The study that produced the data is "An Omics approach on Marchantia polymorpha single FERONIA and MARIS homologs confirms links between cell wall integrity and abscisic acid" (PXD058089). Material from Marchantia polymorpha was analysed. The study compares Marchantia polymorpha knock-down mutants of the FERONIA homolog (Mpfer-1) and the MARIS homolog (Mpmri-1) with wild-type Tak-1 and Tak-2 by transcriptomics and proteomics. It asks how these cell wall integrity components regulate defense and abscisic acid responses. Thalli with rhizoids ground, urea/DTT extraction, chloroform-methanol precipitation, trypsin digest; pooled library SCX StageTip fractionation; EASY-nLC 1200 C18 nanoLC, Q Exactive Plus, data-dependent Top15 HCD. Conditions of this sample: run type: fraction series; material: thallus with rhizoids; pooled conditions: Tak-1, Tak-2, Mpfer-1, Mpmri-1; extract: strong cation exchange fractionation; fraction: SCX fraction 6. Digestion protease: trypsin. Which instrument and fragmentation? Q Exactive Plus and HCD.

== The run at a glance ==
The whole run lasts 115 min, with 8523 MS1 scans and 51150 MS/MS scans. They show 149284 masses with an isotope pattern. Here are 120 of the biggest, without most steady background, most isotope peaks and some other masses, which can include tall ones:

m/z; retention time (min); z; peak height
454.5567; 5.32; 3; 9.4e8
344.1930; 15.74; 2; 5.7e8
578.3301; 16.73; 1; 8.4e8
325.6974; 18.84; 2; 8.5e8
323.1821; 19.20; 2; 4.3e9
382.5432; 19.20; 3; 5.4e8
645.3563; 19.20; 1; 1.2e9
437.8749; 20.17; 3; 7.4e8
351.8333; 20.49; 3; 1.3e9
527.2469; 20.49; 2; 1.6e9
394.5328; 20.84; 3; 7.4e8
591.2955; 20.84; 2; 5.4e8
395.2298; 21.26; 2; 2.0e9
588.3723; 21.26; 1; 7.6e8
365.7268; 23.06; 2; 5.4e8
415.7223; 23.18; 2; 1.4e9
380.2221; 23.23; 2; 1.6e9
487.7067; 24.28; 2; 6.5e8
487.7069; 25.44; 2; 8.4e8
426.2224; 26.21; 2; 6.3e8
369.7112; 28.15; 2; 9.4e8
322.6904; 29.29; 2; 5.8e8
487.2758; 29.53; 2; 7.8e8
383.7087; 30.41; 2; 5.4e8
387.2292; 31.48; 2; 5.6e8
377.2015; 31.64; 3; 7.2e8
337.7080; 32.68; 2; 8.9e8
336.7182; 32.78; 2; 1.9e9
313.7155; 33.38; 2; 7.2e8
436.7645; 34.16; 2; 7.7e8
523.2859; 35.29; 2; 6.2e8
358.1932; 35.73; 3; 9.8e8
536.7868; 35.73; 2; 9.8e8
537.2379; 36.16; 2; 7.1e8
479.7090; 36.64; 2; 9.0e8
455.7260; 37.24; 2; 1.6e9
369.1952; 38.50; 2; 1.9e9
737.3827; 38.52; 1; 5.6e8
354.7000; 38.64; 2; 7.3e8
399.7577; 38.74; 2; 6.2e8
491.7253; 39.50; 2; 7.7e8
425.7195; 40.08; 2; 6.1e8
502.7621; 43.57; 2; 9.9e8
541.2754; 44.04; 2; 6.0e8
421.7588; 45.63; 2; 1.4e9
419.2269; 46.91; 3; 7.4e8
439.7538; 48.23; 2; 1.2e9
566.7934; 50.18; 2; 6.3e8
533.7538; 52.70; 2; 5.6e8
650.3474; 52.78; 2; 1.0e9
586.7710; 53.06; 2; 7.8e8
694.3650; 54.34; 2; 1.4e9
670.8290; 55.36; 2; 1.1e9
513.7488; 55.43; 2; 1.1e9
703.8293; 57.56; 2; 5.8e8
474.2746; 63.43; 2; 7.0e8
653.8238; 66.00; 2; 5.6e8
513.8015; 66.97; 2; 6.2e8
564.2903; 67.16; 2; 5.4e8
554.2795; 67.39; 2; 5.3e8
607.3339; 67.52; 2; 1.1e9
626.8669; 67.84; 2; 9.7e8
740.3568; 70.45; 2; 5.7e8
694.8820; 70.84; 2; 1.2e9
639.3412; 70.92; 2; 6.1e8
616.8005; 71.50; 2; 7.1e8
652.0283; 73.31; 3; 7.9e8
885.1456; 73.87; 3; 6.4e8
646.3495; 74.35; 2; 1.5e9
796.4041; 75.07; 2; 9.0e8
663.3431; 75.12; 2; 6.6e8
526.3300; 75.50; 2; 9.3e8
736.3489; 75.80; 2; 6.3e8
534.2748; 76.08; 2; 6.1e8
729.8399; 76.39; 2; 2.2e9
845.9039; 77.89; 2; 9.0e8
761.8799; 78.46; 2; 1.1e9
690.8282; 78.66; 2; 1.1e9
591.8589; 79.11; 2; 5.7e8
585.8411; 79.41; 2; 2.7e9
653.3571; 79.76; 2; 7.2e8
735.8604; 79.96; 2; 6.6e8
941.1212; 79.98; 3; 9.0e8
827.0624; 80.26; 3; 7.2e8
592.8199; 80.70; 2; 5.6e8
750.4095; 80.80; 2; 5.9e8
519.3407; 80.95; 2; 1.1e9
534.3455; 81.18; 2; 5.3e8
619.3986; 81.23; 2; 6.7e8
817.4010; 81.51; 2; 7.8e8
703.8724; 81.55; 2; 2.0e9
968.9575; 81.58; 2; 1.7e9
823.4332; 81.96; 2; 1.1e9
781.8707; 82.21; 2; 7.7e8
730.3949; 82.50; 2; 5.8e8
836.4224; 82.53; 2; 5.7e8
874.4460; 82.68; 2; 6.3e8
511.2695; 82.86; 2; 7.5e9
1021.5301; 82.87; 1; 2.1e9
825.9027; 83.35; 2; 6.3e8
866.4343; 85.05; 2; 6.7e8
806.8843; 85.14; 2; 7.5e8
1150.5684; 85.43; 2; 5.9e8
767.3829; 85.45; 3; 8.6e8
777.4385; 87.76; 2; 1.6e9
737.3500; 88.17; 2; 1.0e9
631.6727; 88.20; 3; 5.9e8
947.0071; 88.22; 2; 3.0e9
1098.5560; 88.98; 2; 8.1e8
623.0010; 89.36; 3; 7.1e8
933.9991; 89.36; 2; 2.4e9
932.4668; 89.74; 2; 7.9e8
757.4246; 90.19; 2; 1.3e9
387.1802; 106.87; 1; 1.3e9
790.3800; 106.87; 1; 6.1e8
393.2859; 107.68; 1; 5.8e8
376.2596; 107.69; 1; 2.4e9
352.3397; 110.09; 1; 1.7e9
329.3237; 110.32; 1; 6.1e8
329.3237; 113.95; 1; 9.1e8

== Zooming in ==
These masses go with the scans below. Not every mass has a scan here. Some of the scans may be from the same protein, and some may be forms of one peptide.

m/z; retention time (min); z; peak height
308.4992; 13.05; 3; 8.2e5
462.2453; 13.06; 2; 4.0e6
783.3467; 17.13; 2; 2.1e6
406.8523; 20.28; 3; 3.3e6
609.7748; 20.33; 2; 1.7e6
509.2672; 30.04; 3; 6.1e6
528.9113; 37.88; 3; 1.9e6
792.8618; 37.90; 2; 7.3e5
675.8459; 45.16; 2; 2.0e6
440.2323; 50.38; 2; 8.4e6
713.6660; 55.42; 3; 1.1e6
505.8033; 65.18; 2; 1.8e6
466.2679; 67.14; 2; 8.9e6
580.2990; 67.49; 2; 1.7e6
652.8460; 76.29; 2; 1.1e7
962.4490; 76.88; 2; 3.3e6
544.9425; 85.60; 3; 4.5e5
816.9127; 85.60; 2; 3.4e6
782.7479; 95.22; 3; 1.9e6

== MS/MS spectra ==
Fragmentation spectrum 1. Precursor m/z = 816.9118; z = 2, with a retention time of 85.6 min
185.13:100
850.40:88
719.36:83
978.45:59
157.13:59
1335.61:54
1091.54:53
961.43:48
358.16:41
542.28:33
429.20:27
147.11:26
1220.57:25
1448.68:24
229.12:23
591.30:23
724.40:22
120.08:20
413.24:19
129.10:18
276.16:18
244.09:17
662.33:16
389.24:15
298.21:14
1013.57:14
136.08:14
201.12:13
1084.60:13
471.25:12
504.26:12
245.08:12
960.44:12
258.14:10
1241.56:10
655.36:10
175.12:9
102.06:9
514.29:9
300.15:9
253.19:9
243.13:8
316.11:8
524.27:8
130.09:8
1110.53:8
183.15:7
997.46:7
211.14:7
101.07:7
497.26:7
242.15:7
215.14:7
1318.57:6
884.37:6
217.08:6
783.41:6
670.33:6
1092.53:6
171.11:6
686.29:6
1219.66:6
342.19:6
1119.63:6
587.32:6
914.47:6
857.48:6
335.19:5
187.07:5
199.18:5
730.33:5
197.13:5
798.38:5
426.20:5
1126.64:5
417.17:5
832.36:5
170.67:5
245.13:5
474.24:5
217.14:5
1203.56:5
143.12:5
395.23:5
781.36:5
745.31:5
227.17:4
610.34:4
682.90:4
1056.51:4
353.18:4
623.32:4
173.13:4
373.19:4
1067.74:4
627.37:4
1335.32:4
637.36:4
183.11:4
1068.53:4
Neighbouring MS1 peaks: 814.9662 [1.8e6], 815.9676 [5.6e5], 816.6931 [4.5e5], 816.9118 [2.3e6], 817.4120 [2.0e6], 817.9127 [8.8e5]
Fragment ions: y1 +K at 147.11 | y2 +E at 276.16 | y3 +I at 389.24 | y4 +D at 504.26 | y5 +S at 591.30 | y6 +A at 662.33 | y7 +G at 719.36 | y8 +M at 850.40 | y9 +Q at 978.45 | y10 +L at 1091.54 | y11 +E at 1220.57 | y12 +D at 1335.61 | y13 +L at 1448.68 | b2 +AL at 185.13 | b3 +L at 298.21 | b4 +D at 413.24 | b5 +E at 542.28 | b6 +L at 655.36 | b8 +QM at 914.47 | y1-H2O at 129.10 | y1-NH3 at 130.09 | y2-H2O at 258.14 | y9-H2O at 960.44 | y9-NH3 at 961.43 | y11-NH3 at 1203.56 | y12-NH3 at 1318.57 | b4-H2O at 395.23 | b5-H2O at 524.27 | b6-H2O at 637.36 | a2 at 157.13 | a5 at 514.29 | a6 at 627.37 | internal LL-CO at 199.18 | internal LD-CO at 201.12 | internal EL-CO at 215.14 | internal DE-CO at 217.08 | internal LL at 227.17 | internal LD at 229.12 | internal LQ at 242.15 | internal EL at 243.13 | internal DE at 245.08 | internal LDE at 358.16 | internal LQM at 373.19 | internal LLDE at 471.25 | Imm-Q at 101.07 | Imm-E at 102.06
Proposed sequence: ALLDELQMGASDIEK
Confidence in the match: 0.99
From: VDE lipocalin domain-containing protein (AXG93_2024s1050, A0A176VKS1)

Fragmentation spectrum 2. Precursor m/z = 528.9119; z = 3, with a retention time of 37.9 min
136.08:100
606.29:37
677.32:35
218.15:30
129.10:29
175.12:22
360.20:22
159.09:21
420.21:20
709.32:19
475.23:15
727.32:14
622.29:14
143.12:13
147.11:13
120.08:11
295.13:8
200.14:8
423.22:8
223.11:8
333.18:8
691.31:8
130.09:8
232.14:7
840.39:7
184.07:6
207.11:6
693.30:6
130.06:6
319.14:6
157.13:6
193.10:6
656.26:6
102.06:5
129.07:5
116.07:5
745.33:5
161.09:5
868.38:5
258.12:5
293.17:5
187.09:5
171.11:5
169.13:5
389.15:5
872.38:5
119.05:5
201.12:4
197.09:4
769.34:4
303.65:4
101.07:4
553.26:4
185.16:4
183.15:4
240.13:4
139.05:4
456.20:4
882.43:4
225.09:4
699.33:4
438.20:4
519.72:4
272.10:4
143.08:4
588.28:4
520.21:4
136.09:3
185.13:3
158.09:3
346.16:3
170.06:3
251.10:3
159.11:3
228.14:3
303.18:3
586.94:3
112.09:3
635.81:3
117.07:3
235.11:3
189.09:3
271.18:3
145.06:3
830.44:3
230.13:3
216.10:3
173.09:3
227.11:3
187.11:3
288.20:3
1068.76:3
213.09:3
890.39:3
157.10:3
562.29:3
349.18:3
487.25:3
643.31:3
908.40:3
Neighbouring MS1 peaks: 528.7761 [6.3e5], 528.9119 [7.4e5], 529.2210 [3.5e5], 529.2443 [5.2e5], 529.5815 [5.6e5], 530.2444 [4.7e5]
Fragment ions: y1 +K at 147.11 | y2 +A at 218.15 | y3 +D at 333.18 | y4 +S at 420.21 | y5 +W at 606.29 | y5²⁺ at 303.65 | y6 +A at 677.32 | y7 +Y at 840.39 | b7 at 745.33 | b8 +Y at 908.40 | y1-H2O at 129.10 | y1-NH3 at 130.09 | y2-H2O at 200.14 | y2-NH3 at 201.12 | y5-NH3²⁺ at 295.13 | b5-H2O at 553.26 | b7-H2O at 727.32 | b8-H2O at 890.39 | a1 at 102.06 | internal YA-CO at 207.11 | internal SY-CO at 223.11 | internal AW-CO at 230.13 | internal YA at 235.11 | internal SY at 251.10 | internal AW at 258.12 | internal WSD at 389.15 | Imm-Y at 136.08 | Imm-W at 159.09
Proposed sequence: EEKPSSSYAWSDAK
Confidence in the match: 0.95
From: demethylphylloquinone reductase (Mp_3g24790, A0AAF6B4G7)

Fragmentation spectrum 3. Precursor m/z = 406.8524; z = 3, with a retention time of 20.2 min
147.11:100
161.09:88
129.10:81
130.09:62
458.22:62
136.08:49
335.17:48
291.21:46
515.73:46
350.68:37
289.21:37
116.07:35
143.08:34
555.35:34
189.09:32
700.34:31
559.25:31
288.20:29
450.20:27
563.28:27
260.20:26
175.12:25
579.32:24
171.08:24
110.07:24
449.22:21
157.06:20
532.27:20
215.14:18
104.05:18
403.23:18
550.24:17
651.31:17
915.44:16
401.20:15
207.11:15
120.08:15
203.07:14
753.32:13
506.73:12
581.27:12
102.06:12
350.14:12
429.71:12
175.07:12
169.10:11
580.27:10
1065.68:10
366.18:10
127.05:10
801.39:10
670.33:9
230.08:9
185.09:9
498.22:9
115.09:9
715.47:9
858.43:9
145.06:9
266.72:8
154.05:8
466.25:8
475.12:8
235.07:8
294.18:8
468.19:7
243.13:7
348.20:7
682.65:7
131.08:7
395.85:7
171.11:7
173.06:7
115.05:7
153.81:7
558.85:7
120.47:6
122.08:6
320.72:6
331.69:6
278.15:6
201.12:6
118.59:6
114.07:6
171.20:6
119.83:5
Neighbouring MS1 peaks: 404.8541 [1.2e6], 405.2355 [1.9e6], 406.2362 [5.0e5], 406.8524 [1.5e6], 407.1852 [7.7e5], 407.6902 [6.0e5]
Fragment ions: y1 +K at 147.11 | y2 +M at 278.15 | y3 +G at 335.17 | y4 +D at 450.20 | y5 +L at 563.28 | y6 +H at 700.34 | y6²⁺ at 350.68 | y7 +T at 801.39 | y7²⁺ at 401.20 | y8²⁺ +G at 429.71 | y9 +G at 915.44 | y9²⁺ at 458.22 | y10²⁺ +D at 515.73 | y11²⁺ +S at 559.25 | b2 +TS at 189.09 | y1-H2O at 129.10 | y1-NH3 at 130.09 | y9-H2O²⁺ at 449.22 | y10-H2O²⁺ at 506.73 | y11-H2O²⁺ at 550.24 | b2-H2O at 171.08 | a2 at 161.09 | internal GG at 115.05 | internal DG-CO at 145.06 | internal DG at 173.06 | internal SD-CO at 175.07 | internal SD at 203.07 | internal DGG at 230.08 | Imm-M at 104.05 | Imm-H at 110.07
Proposed sequence: TSDGGTHLDGMK
Confidence in the match: 0.99
From: DNA topoisomerase 2 (AXG93_3818s1220, A0A176VGU6)

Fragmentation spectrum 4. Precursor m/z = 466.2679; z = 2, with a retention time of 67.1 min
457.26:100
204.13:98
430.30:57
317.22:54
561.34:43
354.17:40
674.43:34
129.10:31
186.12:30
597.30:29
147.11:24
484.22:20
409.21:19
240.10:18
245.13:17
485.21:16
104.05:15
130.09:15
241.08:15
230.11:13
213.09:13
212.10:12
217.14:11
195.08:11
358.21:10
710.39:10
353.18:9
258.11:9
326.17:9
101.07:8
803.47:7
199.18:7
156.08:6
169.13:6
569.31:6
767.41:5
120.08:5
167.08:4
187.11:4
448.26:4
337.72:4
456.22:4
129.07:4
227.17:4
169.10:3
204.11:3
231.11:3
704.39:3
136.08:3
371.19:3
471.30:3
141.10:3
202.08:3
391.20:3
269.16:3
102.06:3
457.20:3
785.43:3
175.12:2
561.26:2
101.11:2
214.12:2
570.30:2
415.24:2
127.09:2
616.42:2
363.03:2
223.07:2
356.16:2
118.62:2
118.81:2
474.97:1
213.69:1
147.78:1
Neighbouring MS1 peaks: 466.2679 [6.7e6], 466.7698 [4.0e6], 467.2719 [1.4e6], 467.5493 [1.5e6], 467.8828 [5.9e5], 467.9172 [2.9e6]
Fragment ions: y1 +K at 147.11 | y2 +G at 204.13 | y3 +L at 317.22 | y4 +L at 430.30 | y5 +M at 561.34 | y6 +L at 674.43 | y6²⁺ at 337.72 | y7 +E at 803.47 | b2 +QE at 258.11 | b3 +L at 371.19 | y1-H2O at 129.10 | y1-NH3 at 130.09 | y2-H2O at 186.12 | y2-NH3 at 187.11 | b2-H2O at 240.10 | b2-NH3 at 241.08 | b3-H2O at 353.18 | b3-NH3 at 354.17 | b4-H2O at 484.22 | b4-NH3 at 485.21 | b5-H2O at 597.30 | b6-H2O at 710.39 | b7-H2O at 767.41 | a1 at 101.07 | a2 at 230.11 | precursor-H2O²⁺ at 457.26 | internal LL-CO at 199.18 | internal LM-CO at 217.14 | internal LL at 227.17 | internal LM at 245.13 | internal LML at 358.21 | internal MLLG at 415.24 | internal LMLL at 471.30 | Imm-K at 101.11 | Imm-E at 102.06 | Imm-M at 104.05
Proposed sequence: QELMLLGK
Confidence in the match: 0.99
From: VDE lipocalin domain-containing protein (AXG93_2024s1050, A0A176VKS1)

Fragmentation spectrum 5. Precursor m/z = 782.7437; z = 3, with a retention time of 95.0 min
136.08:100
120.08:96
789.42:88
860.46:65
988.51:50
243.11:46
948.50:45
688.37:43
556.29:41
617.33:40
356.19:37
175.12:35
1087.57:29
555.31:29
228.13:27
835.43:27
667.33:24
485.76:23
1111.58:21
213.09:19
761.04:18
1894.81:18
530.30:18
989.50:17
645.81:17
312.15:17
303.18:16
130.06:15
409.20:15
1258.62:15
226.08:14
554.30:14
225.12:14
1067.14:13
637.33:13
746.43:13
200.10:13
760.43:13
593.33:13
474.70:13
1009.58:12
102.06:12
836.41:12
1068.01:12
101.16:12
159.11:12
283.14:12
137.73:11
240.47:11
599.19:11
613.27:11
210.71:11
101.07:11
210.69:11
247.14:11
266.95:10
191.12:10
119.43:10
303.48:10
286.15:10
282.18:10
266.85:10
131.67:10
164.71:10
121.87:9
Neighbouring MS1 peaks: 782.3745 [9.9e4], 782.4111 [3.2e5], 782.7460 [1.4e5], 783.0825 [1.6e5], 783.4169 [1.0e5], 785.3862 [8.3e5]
Fragment ions: no ion series assigned
Proposed sequence: none found

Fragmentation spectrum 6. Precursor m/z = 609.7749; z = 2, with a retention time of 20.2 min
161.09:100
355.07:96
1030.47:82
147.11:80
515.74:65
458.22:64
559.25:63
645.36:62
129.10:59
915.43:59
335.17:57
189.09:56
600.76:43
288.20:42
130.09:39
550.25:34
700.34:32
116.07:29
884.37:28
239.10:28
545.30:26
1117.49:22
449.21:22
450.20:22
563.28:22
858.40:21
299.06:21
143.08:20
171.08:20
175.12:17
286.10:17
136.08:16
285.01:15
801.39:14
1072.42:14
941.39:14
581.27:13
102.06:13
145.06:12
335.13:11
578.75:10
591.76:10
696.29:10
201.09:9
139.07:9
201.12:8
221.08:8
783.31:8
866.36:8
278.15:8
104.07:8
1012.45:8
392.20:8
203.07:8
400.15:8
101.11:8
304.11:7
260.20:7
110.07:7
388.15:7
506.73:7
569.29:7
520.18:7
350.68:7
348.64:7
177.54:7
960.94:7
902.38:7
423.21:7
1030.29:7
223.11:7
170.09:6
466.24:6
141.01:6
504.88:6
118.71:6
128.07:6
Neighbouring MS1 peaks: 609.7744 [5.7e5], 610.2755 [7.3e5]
The same neutral mass as scan 3, at another charge and at about the same time. Shared peaks include scan 3's y5, y6, y6²⁺, y7, y9, y9²⁺, y10²⁺ and y11²⁺.
Fragment ions: y1 +K at 147.11 | y2 +M at 278.15 | y3 +G at 335.17 | y4 +D at 450.20 | y5 +L at 563.28 | y6 +H at 700.34 | y6²⁺ at 350.68 | y7 +T at 801.39 | y8 +G at 858.40 | y9 +G at 915.43 | y9²⁺ at 458.22 | y10 +D at 1030.47 | y10²⁺ at 515.74 | y11 +S at 1117.49 | y11²⁺ at 559.25 | b2 +TS at 189.09 | b3 +D at 304.11 | b9 at 884.37 | b10 +G at 941.39 | b11 +M at 1072.42 | y1-H2O at 129.10 | y1-NH3 at 130.09 | y7-H2O²⁺ at 392.20 | y9-H2O²⁺ at 449.21 | y10-H2O at 1012.45 | y10-H2O²⁺ at 506.73 | y11-H2O²⁺ at 550.25 | b2-H2O at 171.08 | b3-H2O at 286.10 | b5-H2O at 400.15 | b9-H2O at 866.36 | a2 at 161.09 | precursor-H2O²⁺ at 600.76 | internal SD at 203.07 | Imm-K at 101.11 | Imm-H at 110.07
Proposed sequence: TSDGGTHLDGMK
Confidence in the match: 0.99
From: DNA topoisomerase 2 (AXG93_3818s1220, A0A176VGU6)

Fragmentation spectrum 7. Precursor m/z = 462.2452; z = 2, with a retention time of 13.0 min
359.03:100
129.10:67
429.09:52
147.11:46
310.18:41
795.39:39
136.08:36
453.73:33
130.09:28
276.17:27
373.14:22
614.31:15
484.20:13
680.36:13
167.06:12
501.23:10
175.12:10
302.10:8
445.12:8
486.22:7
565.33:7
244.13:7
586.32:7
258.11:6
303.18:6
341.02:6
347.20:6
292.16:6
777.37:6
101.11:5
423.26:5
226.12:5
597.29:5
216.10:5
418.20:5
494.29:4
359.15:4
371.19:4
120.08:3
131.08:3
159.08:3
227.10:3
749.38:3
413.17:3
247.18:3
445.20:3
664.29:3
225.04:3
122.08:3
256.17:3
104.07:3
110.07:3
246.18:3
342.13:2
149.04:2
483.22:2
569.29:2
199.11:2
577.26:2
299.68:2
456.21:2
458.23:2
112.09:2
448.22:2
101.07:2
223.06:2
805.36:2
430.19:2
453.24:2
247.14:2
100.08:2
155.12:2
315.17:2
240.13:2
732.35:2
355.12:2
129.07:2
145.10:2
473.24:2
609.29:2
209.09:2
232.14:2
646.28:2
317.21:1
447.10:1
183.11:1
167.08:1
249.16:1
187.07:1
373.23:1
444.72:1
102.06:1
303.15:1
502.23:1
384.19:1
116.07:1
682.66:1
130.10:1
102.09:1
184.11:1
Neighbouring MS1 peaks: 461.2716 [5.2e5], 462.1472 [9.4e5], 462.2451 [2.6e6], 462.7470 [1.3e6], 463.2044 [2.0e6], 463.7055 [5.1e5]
Fragment ions: y1 +K at 147.11 | y2 +Y at 310.18 | y3 +I at 423.26 | y4 +A at 494.29 | y5 +A at 565.33 | y6 +D at 680.36 | y7 +D at 795.39 | b2 +KD at 244.13 | b3 +D at 359.15 | b4 +A at 430.19 | b5 +A at 501.23 | b6 +I at 614.31 | b7 +Y at 777.37 | y1-H2O at 129.10 | y1-NH3 at 130.09 | y2-H2O at 292.16 | b2-H2O at 226.12 | b2-NH3 at 227.10 | b3-NH3 at 342.13 | b4-NH3 at 413.17 | b5-H2O at 483.22 | b5-NH3 at 484.20 | b6-NH3 at 597.29 | a1 at 101.11 | a6 at 586.32 | a7 at 749.38 | precursor-H2O²⁺ at 453.24 | precursor-NH3²⁺ at 453.73 | internal DA-CO at 159.08 | internal DA at 187.07 | internal AAI at 256.17 | internal DAA at 258.11 | internal DDA at 302.10 | internal DAAI at 371.19 | internal DDAA at 373.14 | Imm-Y at 136.08
Proposed sequence: KDDAAIYK
Confidence in the match: 0.99
From: DNA topoisomerase 2 (AXG93_3818s1220, A0A176VGU6)

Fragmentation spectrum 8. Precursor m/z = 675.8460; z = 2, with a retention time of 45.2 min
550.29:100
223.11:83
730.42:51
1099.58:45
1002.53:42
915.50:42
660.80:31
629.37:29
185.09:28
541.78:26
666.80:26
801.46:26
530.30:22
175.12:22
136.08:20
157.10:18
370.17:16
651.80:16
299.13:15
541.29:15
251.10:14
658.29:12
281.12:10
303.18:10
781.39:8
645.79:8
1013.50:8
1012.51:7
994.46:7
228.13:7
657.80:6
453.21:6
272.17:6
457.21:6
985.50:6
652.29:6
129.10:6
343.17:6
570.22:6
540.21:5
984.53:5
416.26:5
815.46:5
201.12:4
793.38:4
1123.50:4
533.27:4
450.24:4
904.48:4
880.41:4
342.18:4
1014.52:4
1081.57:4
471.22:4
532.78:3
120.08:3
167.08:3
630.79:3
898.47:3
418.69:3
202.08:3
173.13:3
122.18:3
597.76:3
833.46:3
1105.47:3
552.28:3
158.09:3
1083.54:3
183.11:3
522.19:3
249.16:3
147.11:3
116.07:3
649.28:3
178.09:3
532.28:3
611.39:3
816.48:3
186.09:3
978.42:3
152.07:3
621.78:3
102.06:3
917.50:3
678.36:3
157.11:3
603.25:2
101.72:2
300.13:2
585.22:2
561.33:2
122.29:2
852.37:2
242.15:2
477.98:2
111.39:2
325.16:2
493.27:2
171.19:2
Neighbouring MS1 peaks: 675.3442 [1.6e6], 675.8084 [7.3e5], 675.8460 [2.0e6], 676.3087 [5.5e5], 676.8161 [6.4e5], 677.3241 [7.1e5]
Fragment ions: y1 +R at 175.12 | y2 +Q at 303.18 | y3 +I at 416.26 | y4 +N at 530.30 | y5 +V at 629.37 | y6 +T at 730.42 | y7 +A at 801.46 | y8 +N at 915.50 | y9 +S at 1002.53 | y10 +P at 1099.58 | y10²⁺ at 550.29 | b2 +SY at 251.10 | y1-H2O at 157.11 | y1-NH3 at 158.09 | y8-NH3 at 898.47 | y9-H2O at 984.53 | y9-NH3 at 985.50 | y10-H2O at 1081.57 | y10-H2O²⁺ at 541.29 | y10-NH3²⁺ at 541.78 | a2 at 223.11 | internal PS-CO at 157.10 | internal PS-H2O at 167.08 | internal TV-CO at 173.13 | internal TV-H2O at 183.11 | internal PS at 185.09 | internal NA at 186.09 | internal TV at 201.12 | internal SN at 202.08 | internal NI at 228.13 | internal IQ at 242.15 | internal PSN-H2O at 281.12 | internal PSN at 299.13 | internal PSNA at 370.17 | internal PSNAT at 471.22 | Imm-Y at 136.08
Proposed sequence: SYPSNATVNIQR via the M+1 peak
Confidence in the match: 0.99
From: DNA topoisomerase 2 (AXG93_3818s1220, A0A176VGU6)

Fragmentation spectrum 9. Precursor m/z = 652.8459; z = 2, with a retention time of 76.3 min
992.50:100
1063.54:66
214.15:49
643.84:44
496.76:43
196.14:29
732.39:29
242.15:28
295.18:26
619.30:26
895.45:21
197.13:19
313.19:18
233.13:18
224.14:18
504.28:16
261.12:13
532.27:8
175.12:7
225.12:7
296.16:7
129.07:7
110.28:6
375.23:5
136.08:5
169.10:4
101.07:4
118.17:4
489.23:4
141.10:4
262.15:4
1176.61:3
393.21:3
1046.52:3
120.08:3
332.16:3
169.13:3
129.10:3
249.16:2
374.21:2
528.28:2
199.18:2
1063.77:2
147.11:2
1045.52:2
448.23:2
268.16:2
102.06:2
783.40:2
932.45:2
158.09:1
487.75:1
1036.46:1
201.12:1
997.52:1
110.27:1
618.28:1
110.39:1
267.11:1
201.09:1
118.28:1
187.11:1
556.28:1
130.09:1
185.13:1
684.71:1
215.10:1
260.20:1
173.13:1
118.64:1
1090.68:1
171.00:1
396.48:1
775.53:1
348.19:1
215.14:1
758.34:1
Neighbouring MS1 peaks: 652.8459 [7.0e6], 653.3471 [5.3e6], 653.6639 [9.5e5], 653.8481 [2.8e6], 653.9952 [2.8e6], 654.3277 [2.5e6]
Fragment ions: y1 +R at 175.12 | y2 +S at 262.15 | y3 +L at 375.23 | y4 +E at 504.28 | y5 +D at 619.30 | y6 +I at 732.39 | y7 +Y at 895.45 | y7²⁺ at 448.23 | y8 +P at 992.50 | y8²⁺ at 496.76 | y9 +A at 1063.54 | y9²⁺ at 532.27 | b2 +QI at 242.15 | b3 +A at 313.19 | y1-NH3 at 158.09 | y8-H2O²⁺ at 487.75 | y9-H2O at 1045.52 | y9-NH3 at 1046.52 | b2-H2O at 224.14 | b2-NH3 at 225.12 | b3-H2O at 295.18 | b3-NH3 at 296.16 | b4-NH3 at 393.21 | b5-NH3 at 556.28 | b7-H2O at 783.40 | a1 at 101.07 | a2 at 214.15 | precursor-H2O²⁺ at 643.84 | internal AP-CO at 141.10 | internal AP at 169.10 | internal LS-CO at 173.13 | internal IA at 185.13 | internal LS at 201.12 | internal PY-CO at 233.13 | internal PY at 261.12 | internal APY at 332.16 | internal PYI at 374.21 | internal PYID at 489.23 | internal PYIDE at 618.28 | Imm-E at 102.06 | Imm-Y at 136.08
Proposed sequence: QIAPYIDELSR
Confidence in the match: 0.99
From: Nicastrin (AXG93_4142s1040, A0A176WLV2)

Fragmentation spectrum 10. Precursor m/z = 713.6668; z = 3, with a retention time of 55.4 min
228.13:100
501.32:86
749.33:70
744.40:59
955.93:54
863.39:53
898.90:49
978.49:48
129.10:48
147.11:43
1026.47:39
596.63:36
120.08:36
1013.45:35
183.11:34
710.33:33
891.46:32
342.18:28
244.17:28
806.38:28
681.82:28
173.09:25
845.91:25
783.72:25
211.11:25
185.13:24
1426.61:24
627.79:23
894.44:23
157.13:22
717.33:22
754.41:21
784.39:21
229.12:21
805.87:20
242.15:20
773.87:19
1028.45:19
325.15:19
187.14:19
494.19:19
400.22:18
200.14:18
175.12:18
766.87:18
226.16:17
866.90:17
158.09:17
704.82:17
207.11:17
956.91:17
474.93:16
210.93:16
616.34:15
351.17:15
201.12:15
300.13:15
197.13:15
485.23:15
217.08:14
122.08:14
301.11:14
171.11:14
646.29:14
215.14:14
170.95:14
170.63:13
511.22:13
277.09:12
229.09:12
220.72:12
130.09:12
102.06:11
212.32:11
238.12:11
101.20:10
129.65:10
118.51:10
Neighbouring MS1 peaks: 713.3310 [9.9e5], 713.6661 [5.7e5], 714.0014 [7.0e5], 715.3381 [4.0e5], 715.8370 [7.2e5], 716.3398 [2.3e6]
Fragment ions: no ion series assigned
Proposed sequence: none found

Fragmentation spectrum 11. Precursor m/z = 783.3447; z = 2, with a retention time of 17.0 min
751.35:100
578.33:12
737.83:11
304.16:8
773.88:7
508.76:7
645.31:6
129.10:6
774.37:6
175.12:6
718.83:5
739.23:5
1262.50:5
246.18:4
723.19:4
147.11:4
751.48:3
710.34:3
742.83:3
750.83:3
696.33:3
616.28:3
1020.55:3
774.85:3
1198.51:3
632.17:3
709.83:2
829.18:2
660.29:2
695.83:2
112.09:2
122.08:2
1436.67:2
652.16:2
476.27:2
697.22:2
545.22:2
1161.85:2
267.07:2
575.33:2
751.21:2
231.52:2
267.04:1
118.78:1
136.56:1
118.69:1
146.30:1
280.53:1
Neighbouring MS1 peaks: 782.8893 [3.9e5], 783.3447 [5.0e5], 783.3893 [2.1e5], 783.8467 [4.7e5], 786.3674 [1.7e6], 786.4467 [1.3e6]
Fragment ions: no ion series assigned
Proposed sequence: unassigned

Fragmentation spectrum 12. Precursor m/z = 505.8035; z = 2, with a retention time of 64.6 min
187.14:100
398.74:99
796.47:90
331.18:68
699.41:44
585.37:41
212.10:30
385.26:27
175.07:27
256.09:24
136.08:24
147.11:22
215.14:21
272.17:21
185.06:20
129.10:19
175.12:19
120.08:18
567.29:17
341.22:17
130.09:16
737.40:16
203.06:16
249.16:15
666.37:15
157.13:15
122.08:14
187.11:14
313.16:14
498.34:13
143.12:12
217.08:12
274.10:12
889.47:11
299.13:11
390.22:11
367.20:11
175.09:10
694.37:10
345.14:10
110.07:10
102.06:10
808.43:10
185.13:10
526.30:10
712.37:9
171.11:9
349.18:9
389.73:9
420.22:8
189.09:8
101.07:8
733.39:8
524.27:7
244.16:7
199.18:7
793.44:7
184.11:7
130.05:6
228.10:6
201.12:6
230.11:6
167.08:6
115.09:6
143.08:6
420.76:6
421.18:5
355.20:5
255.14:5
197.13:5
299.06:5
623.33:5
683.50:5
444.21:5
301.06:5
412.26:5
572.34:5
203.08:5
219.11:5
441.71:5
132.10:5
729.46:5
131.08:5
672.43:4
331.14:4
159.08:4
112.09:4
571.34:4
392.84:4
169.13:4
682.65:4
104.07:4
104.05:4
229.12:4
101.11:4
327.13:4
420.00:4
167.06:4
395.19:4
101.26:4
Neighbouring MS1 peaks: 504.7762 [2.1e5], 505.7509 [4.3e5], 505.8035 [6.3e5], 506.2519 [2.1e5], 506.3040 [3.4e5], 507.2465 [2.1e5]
Fragment ions: y1 +R at 175.12 | y2 +P at 272.17 | y3 +I at 385.26 | y4 +I at 498.34 | y5 +S at 585.37 | y6 +N at 699.41 | y7 +P at 796.47 | y7²⁺ at 398.74 | b2 +TL at 215.14 | y2-NH3 at 255.14 | y7-H2O²⁺ at 389.73 | y7-NH3²⁺ at 390.22 | b2-H2O at 197.13 | a2 at 187.14 | internal PNS at 299.13 | Imm-R-NH3 at 112.09
Proposed sequence: TLPNSIIPR
Confidence in the match: 0.99
From: VDE lipocalin domain-containing protein (AXG93_2024s1050, A0A176VKS1)

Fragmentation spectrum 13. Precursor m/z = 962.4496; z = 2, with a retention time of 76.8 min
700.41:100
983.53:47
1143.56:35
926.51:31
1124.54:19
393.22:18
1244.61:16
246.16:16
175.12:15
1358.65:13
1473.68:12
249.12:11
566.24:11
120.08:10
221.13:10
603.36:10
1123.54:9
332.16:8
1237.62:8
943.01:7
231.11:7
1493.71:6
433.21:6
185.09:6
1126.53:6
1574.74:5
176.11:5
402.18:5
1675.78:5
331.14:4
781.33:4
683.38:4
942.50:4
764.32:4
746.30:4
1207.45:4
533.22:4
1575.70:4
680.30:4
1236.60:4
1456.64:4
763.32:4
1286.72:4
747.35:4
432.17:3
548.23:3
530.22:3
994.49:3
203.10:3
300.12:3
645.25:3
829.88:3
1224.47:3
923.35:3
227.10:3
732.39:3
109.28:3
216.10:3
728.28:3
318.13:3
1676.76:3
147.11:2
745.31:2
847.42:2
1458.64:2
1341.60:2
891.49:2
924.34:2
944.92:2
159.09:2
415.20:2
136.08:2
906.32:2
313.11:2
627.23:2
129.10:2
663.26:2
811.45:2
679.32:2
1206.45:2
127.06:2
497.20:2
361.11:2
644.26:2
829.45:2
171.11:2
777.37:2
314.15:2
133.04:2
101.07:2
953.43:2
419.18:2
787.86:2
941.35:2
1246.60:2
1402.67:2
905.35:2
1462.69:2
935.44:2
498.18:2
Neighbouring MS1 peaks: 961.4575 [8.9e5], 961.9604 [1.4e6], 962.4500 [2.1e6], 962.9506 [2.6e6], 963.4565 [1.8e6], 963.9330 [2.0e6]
Fragment ions: y1 +R at 175.12 | y2 +A at 246.16 | y3 +F at 393.22 | y5 +PL at 603.36 | y6 +P at 700.41 | y7 +E at 829.45 | y8 +P at 926.51 | y9 +G at 983.53 | y10 +C[Carbamidomethyl] at 1143.56 | y11 +T at 1244.61 | y12 +N at 1358.65 | y13 +D at 1473.68 | y14 +T at 1574.74 | y14²⁺ at 787.86 | y15 +T at 1675.78 | b2 +FT at 249.12 | b5 +TTD at 566.24 | b7 +NT at 781.33 | b8 +C[Carbamidomethyl] at 941.35 | b11 +GPE at 1224.47 | y6-NH3 at 683.38 | y7-H2O at 811.45 | y10-NH3 at 1126.53 | y13-NH3 at 1456.64 | y15-NH3²⁺ at 829.88 | b2-H2O at 231.11 | b3-H2O at 332.16 | b4-H2O at 433.21 | b5-H2O at 548.23 | b6-NH3 at 663.26 | b7-H2O at 763.32 | b7-NH3 at 764.32 | b8-H2O at 923.35 | b8-NH3 at 924.34 | b11-NH3 at 1207.45 | a2 at 221.13 | precursor-H2O²⁺ at 953.43 | internal TT-H2O at 185.09 | internal TT at 203.10 | internal NT at 216.10 | internal PE at 227.10 | internal TTD-H2O at 300.12 | internal TTD at 318.13 | internal TTTD at 419.18 | internal TTDN at 432.17 | Imm-F at 120.08 | Imm-C(cam) at 133.04
Proposed sequence: FTTTDNTC[Carbamidomethyl]GPEPPLFAR
Confidence in the match: 0.99
From: VDE lipocalin domain-containing protein (AXG93_2024s1050, A0A176VKS1)

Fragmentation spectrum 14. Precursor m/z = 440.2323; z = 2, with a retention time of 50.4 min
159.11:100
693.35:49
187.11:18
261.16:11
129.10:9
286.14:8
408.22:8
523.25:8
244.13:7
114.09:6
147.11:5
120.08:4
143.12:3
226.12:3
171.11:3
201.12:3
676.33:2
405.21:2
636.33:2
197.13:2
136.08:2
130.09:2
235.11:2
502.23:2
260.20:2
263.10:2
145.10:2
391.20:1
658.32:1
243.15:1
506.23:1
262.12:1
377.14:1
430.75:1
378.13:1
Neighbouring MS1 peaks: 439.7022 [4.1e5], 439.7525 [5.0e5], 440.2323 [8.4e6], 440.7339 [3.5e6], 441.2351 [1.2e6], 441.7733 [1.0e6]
Fragment ions: y1 +K at 147.11 | y2 +N at 261.16 | y3 +F at 408.22 | y4 +D at 523.25 | y5 +L at 636.33 | y6 +G at 693.35 | b2 +SV at 187.11 | b3 +G at 244.13 | y1-H2O at 129.10 | y1-NH3 at 130.09 | y2-H2O at 243.15 | y3-NH3 at 391.20 | y4-NH3 at 506.23 | y6-NH3 at 676.33 | b3-H2O at 226.12 | a2 at 159.11 | internal GL-CO at 143.12 | internal GL at 171.11 | internal DF-CO at 235.11 | internal FN at 262.12 | internal DF at 263.10 | internal GLD at 286.14 | internal DFN at 377.14 | Imm-F at 120.08
Proposed sequence: SVGLDFNK
Confidence in the match: 0.99
From: VDE lipocalin domain-containing protein (AXG93_2024s1050, A0A176VKS1)

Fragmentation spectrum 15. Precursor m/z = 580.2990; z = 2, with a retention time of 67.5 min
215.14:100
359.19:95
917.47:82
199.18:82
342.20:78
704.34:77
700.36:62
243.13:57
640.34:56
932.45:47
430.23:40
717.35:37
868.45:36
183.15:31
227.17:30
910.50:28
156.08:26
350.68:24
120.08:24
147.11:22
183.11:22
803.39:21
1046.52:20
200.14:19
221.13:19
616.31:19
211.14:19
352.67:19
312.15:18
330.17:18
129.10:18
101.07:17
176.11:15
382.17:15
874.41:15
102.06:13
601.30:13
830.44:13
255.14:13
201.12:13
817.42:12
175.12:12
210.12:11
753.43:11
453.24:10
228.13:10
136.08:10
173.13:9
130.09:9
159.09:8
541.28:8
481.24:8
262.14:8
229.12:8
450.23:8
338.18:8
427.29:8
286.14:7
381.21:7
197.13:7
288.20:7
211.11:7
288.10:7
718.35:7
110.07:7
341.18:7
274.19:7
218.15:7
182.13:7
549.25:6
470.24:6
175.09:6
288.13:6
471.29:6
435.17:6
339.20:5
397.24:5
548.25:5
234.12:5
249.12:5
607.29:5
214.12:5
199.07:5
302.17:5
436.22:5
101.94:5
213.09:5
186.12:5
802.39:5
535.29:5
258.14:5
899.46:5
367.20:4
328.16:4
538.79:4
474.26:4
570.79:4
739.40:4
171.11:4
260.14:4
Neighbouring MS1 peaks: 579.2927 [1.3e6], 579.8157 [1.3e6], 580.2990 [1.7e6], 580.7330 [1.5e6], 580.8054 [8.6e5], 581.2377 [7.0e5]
Fragment ions: y1 +K at 147.11 | y2 +D at 262.14 | y3 +P at 359.19 | y4 +A at 430.23 | y5 +W at 616.31 | y6 +T at 717.35 | y7 +L at 830.44 | y8 +S at 917.47 | y9 +E at 1046.52 | b2 +LE at 243.13 | b3 +S at 330.17 | y1-H2O at 129.10 | y1-NH3 at 130.09 | y3-H2O at 341.18 | y8-H2O at 899.46 | y8-H2O²⁺ at 450.23 | b3-H2O at 312.15 | a2 at 215.14 | a3 at 302.17 | Imm-E at 102.06 | Imm-W at 159.09
Proposed sequence: LESLTWAPDK
Confidence in the match: 0.90
From: demethylphylloquinone reductase (Mp_3g24790, A0AAF6B4G7)
Probably mixed in: LIDLPGM[Oxidation]EVR, charge 2, m/z 579.81; its peaks: y1 at 175.12 | b2 at 227.17 | y2 at 274.19 | b3 at 342.20 | y5 at 607.29 | y6 at 704.34 | y7 at 817.42 | y8 at 932.45

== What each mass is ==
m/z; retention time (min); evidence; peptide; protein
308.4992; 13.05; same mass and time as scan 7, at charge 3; KDDAAIYK; DNA topoisomerase 2 (A0A176VGU6)
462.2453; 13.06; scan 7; KDDAAIYK; DNA topoisomerase 2 (A0A176VGU6)
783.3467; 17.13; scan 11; unlabelled; -
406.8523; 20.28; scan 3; TSDGGTHLDGMK; DNA topoisomerase 2 (A0A176VGU6)
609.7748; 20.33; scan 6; TSDGGTHLDGMK; DNA topoisomerase 2 (A0A176VGU6)
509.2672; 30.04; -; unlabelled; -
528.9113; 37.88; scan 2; EEKPSSSYAWSDAK; demethylphylloquinone reductase (A0AAF6B4G7)
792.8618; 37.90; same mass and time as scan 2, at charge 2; EEKPSSSYAWSDAK; demethylphylloquinone reductase (A0AAF6B4G7)
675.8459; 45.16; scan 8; SYPSNATVNIQR via the M+1 peak; DNA topoisomerase 2 (A0A176VGU6)
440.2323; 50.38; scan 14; SVGLDFNK; VDE lipocalin domain-containing protein (A0A176VKS1)
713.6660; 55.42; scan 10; unlabelled; -
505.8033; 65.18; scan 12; TLPNSIIPR; VDE lipocalin domain-containing protein (A0A176VKS1)
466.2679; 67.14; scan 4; QELMLLGK; VDE lipocalin domain-containing protein (A0A176VKS1)
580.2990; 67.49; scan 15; LESLTWAPDK; demethylphylloquinone reductase (A0AAF6B4G7)
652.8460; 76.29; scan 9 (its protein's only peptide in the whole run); QIAPYIDELSR; Nicastrin (A0A176WLV2) (rests on one peptide)
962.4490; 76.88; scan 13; FTTTDNTC[Carbamidomethyl]GPEPPLFAR; VDE lipocalin domain-containing protein (A0A176VKS1)
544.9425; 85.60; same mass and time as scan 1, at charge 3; ALLDELQMGASDIEK; VDE lipocalin domain-containing protein (A0A176VKS1)
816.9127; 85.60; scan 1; ALLDELQMGASDIEK; VDE lipocalin domain-containing protein (A0A176VKS1)
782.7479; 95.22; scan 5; unlabelled; -

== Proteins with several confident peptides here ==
- Scans 1, 4, 12, 13 and 14: 5 peptides of VDE lipocalin domain-containing protein (AXG93_2024s1050, A0A176VKS1). These scans cover residues 385-393, 400-424, 453-460 and 482-496 of its 508 residues.
- Scans 2 and 15: 2 peptides of demethylphylloquinone reductase (Mp_3g24790, A0AAF6B4G7). These scans cover residues 84-97 and 117-126 of its 556 residues.
- Scans 3, 6, 7 and 8: 3 peptides of DNA topoisomerase 2 (AXG93_3818s1220, A0A176VGU6). These scans cover residues 447-458, 628-635 and 712-723 of its 791 residues.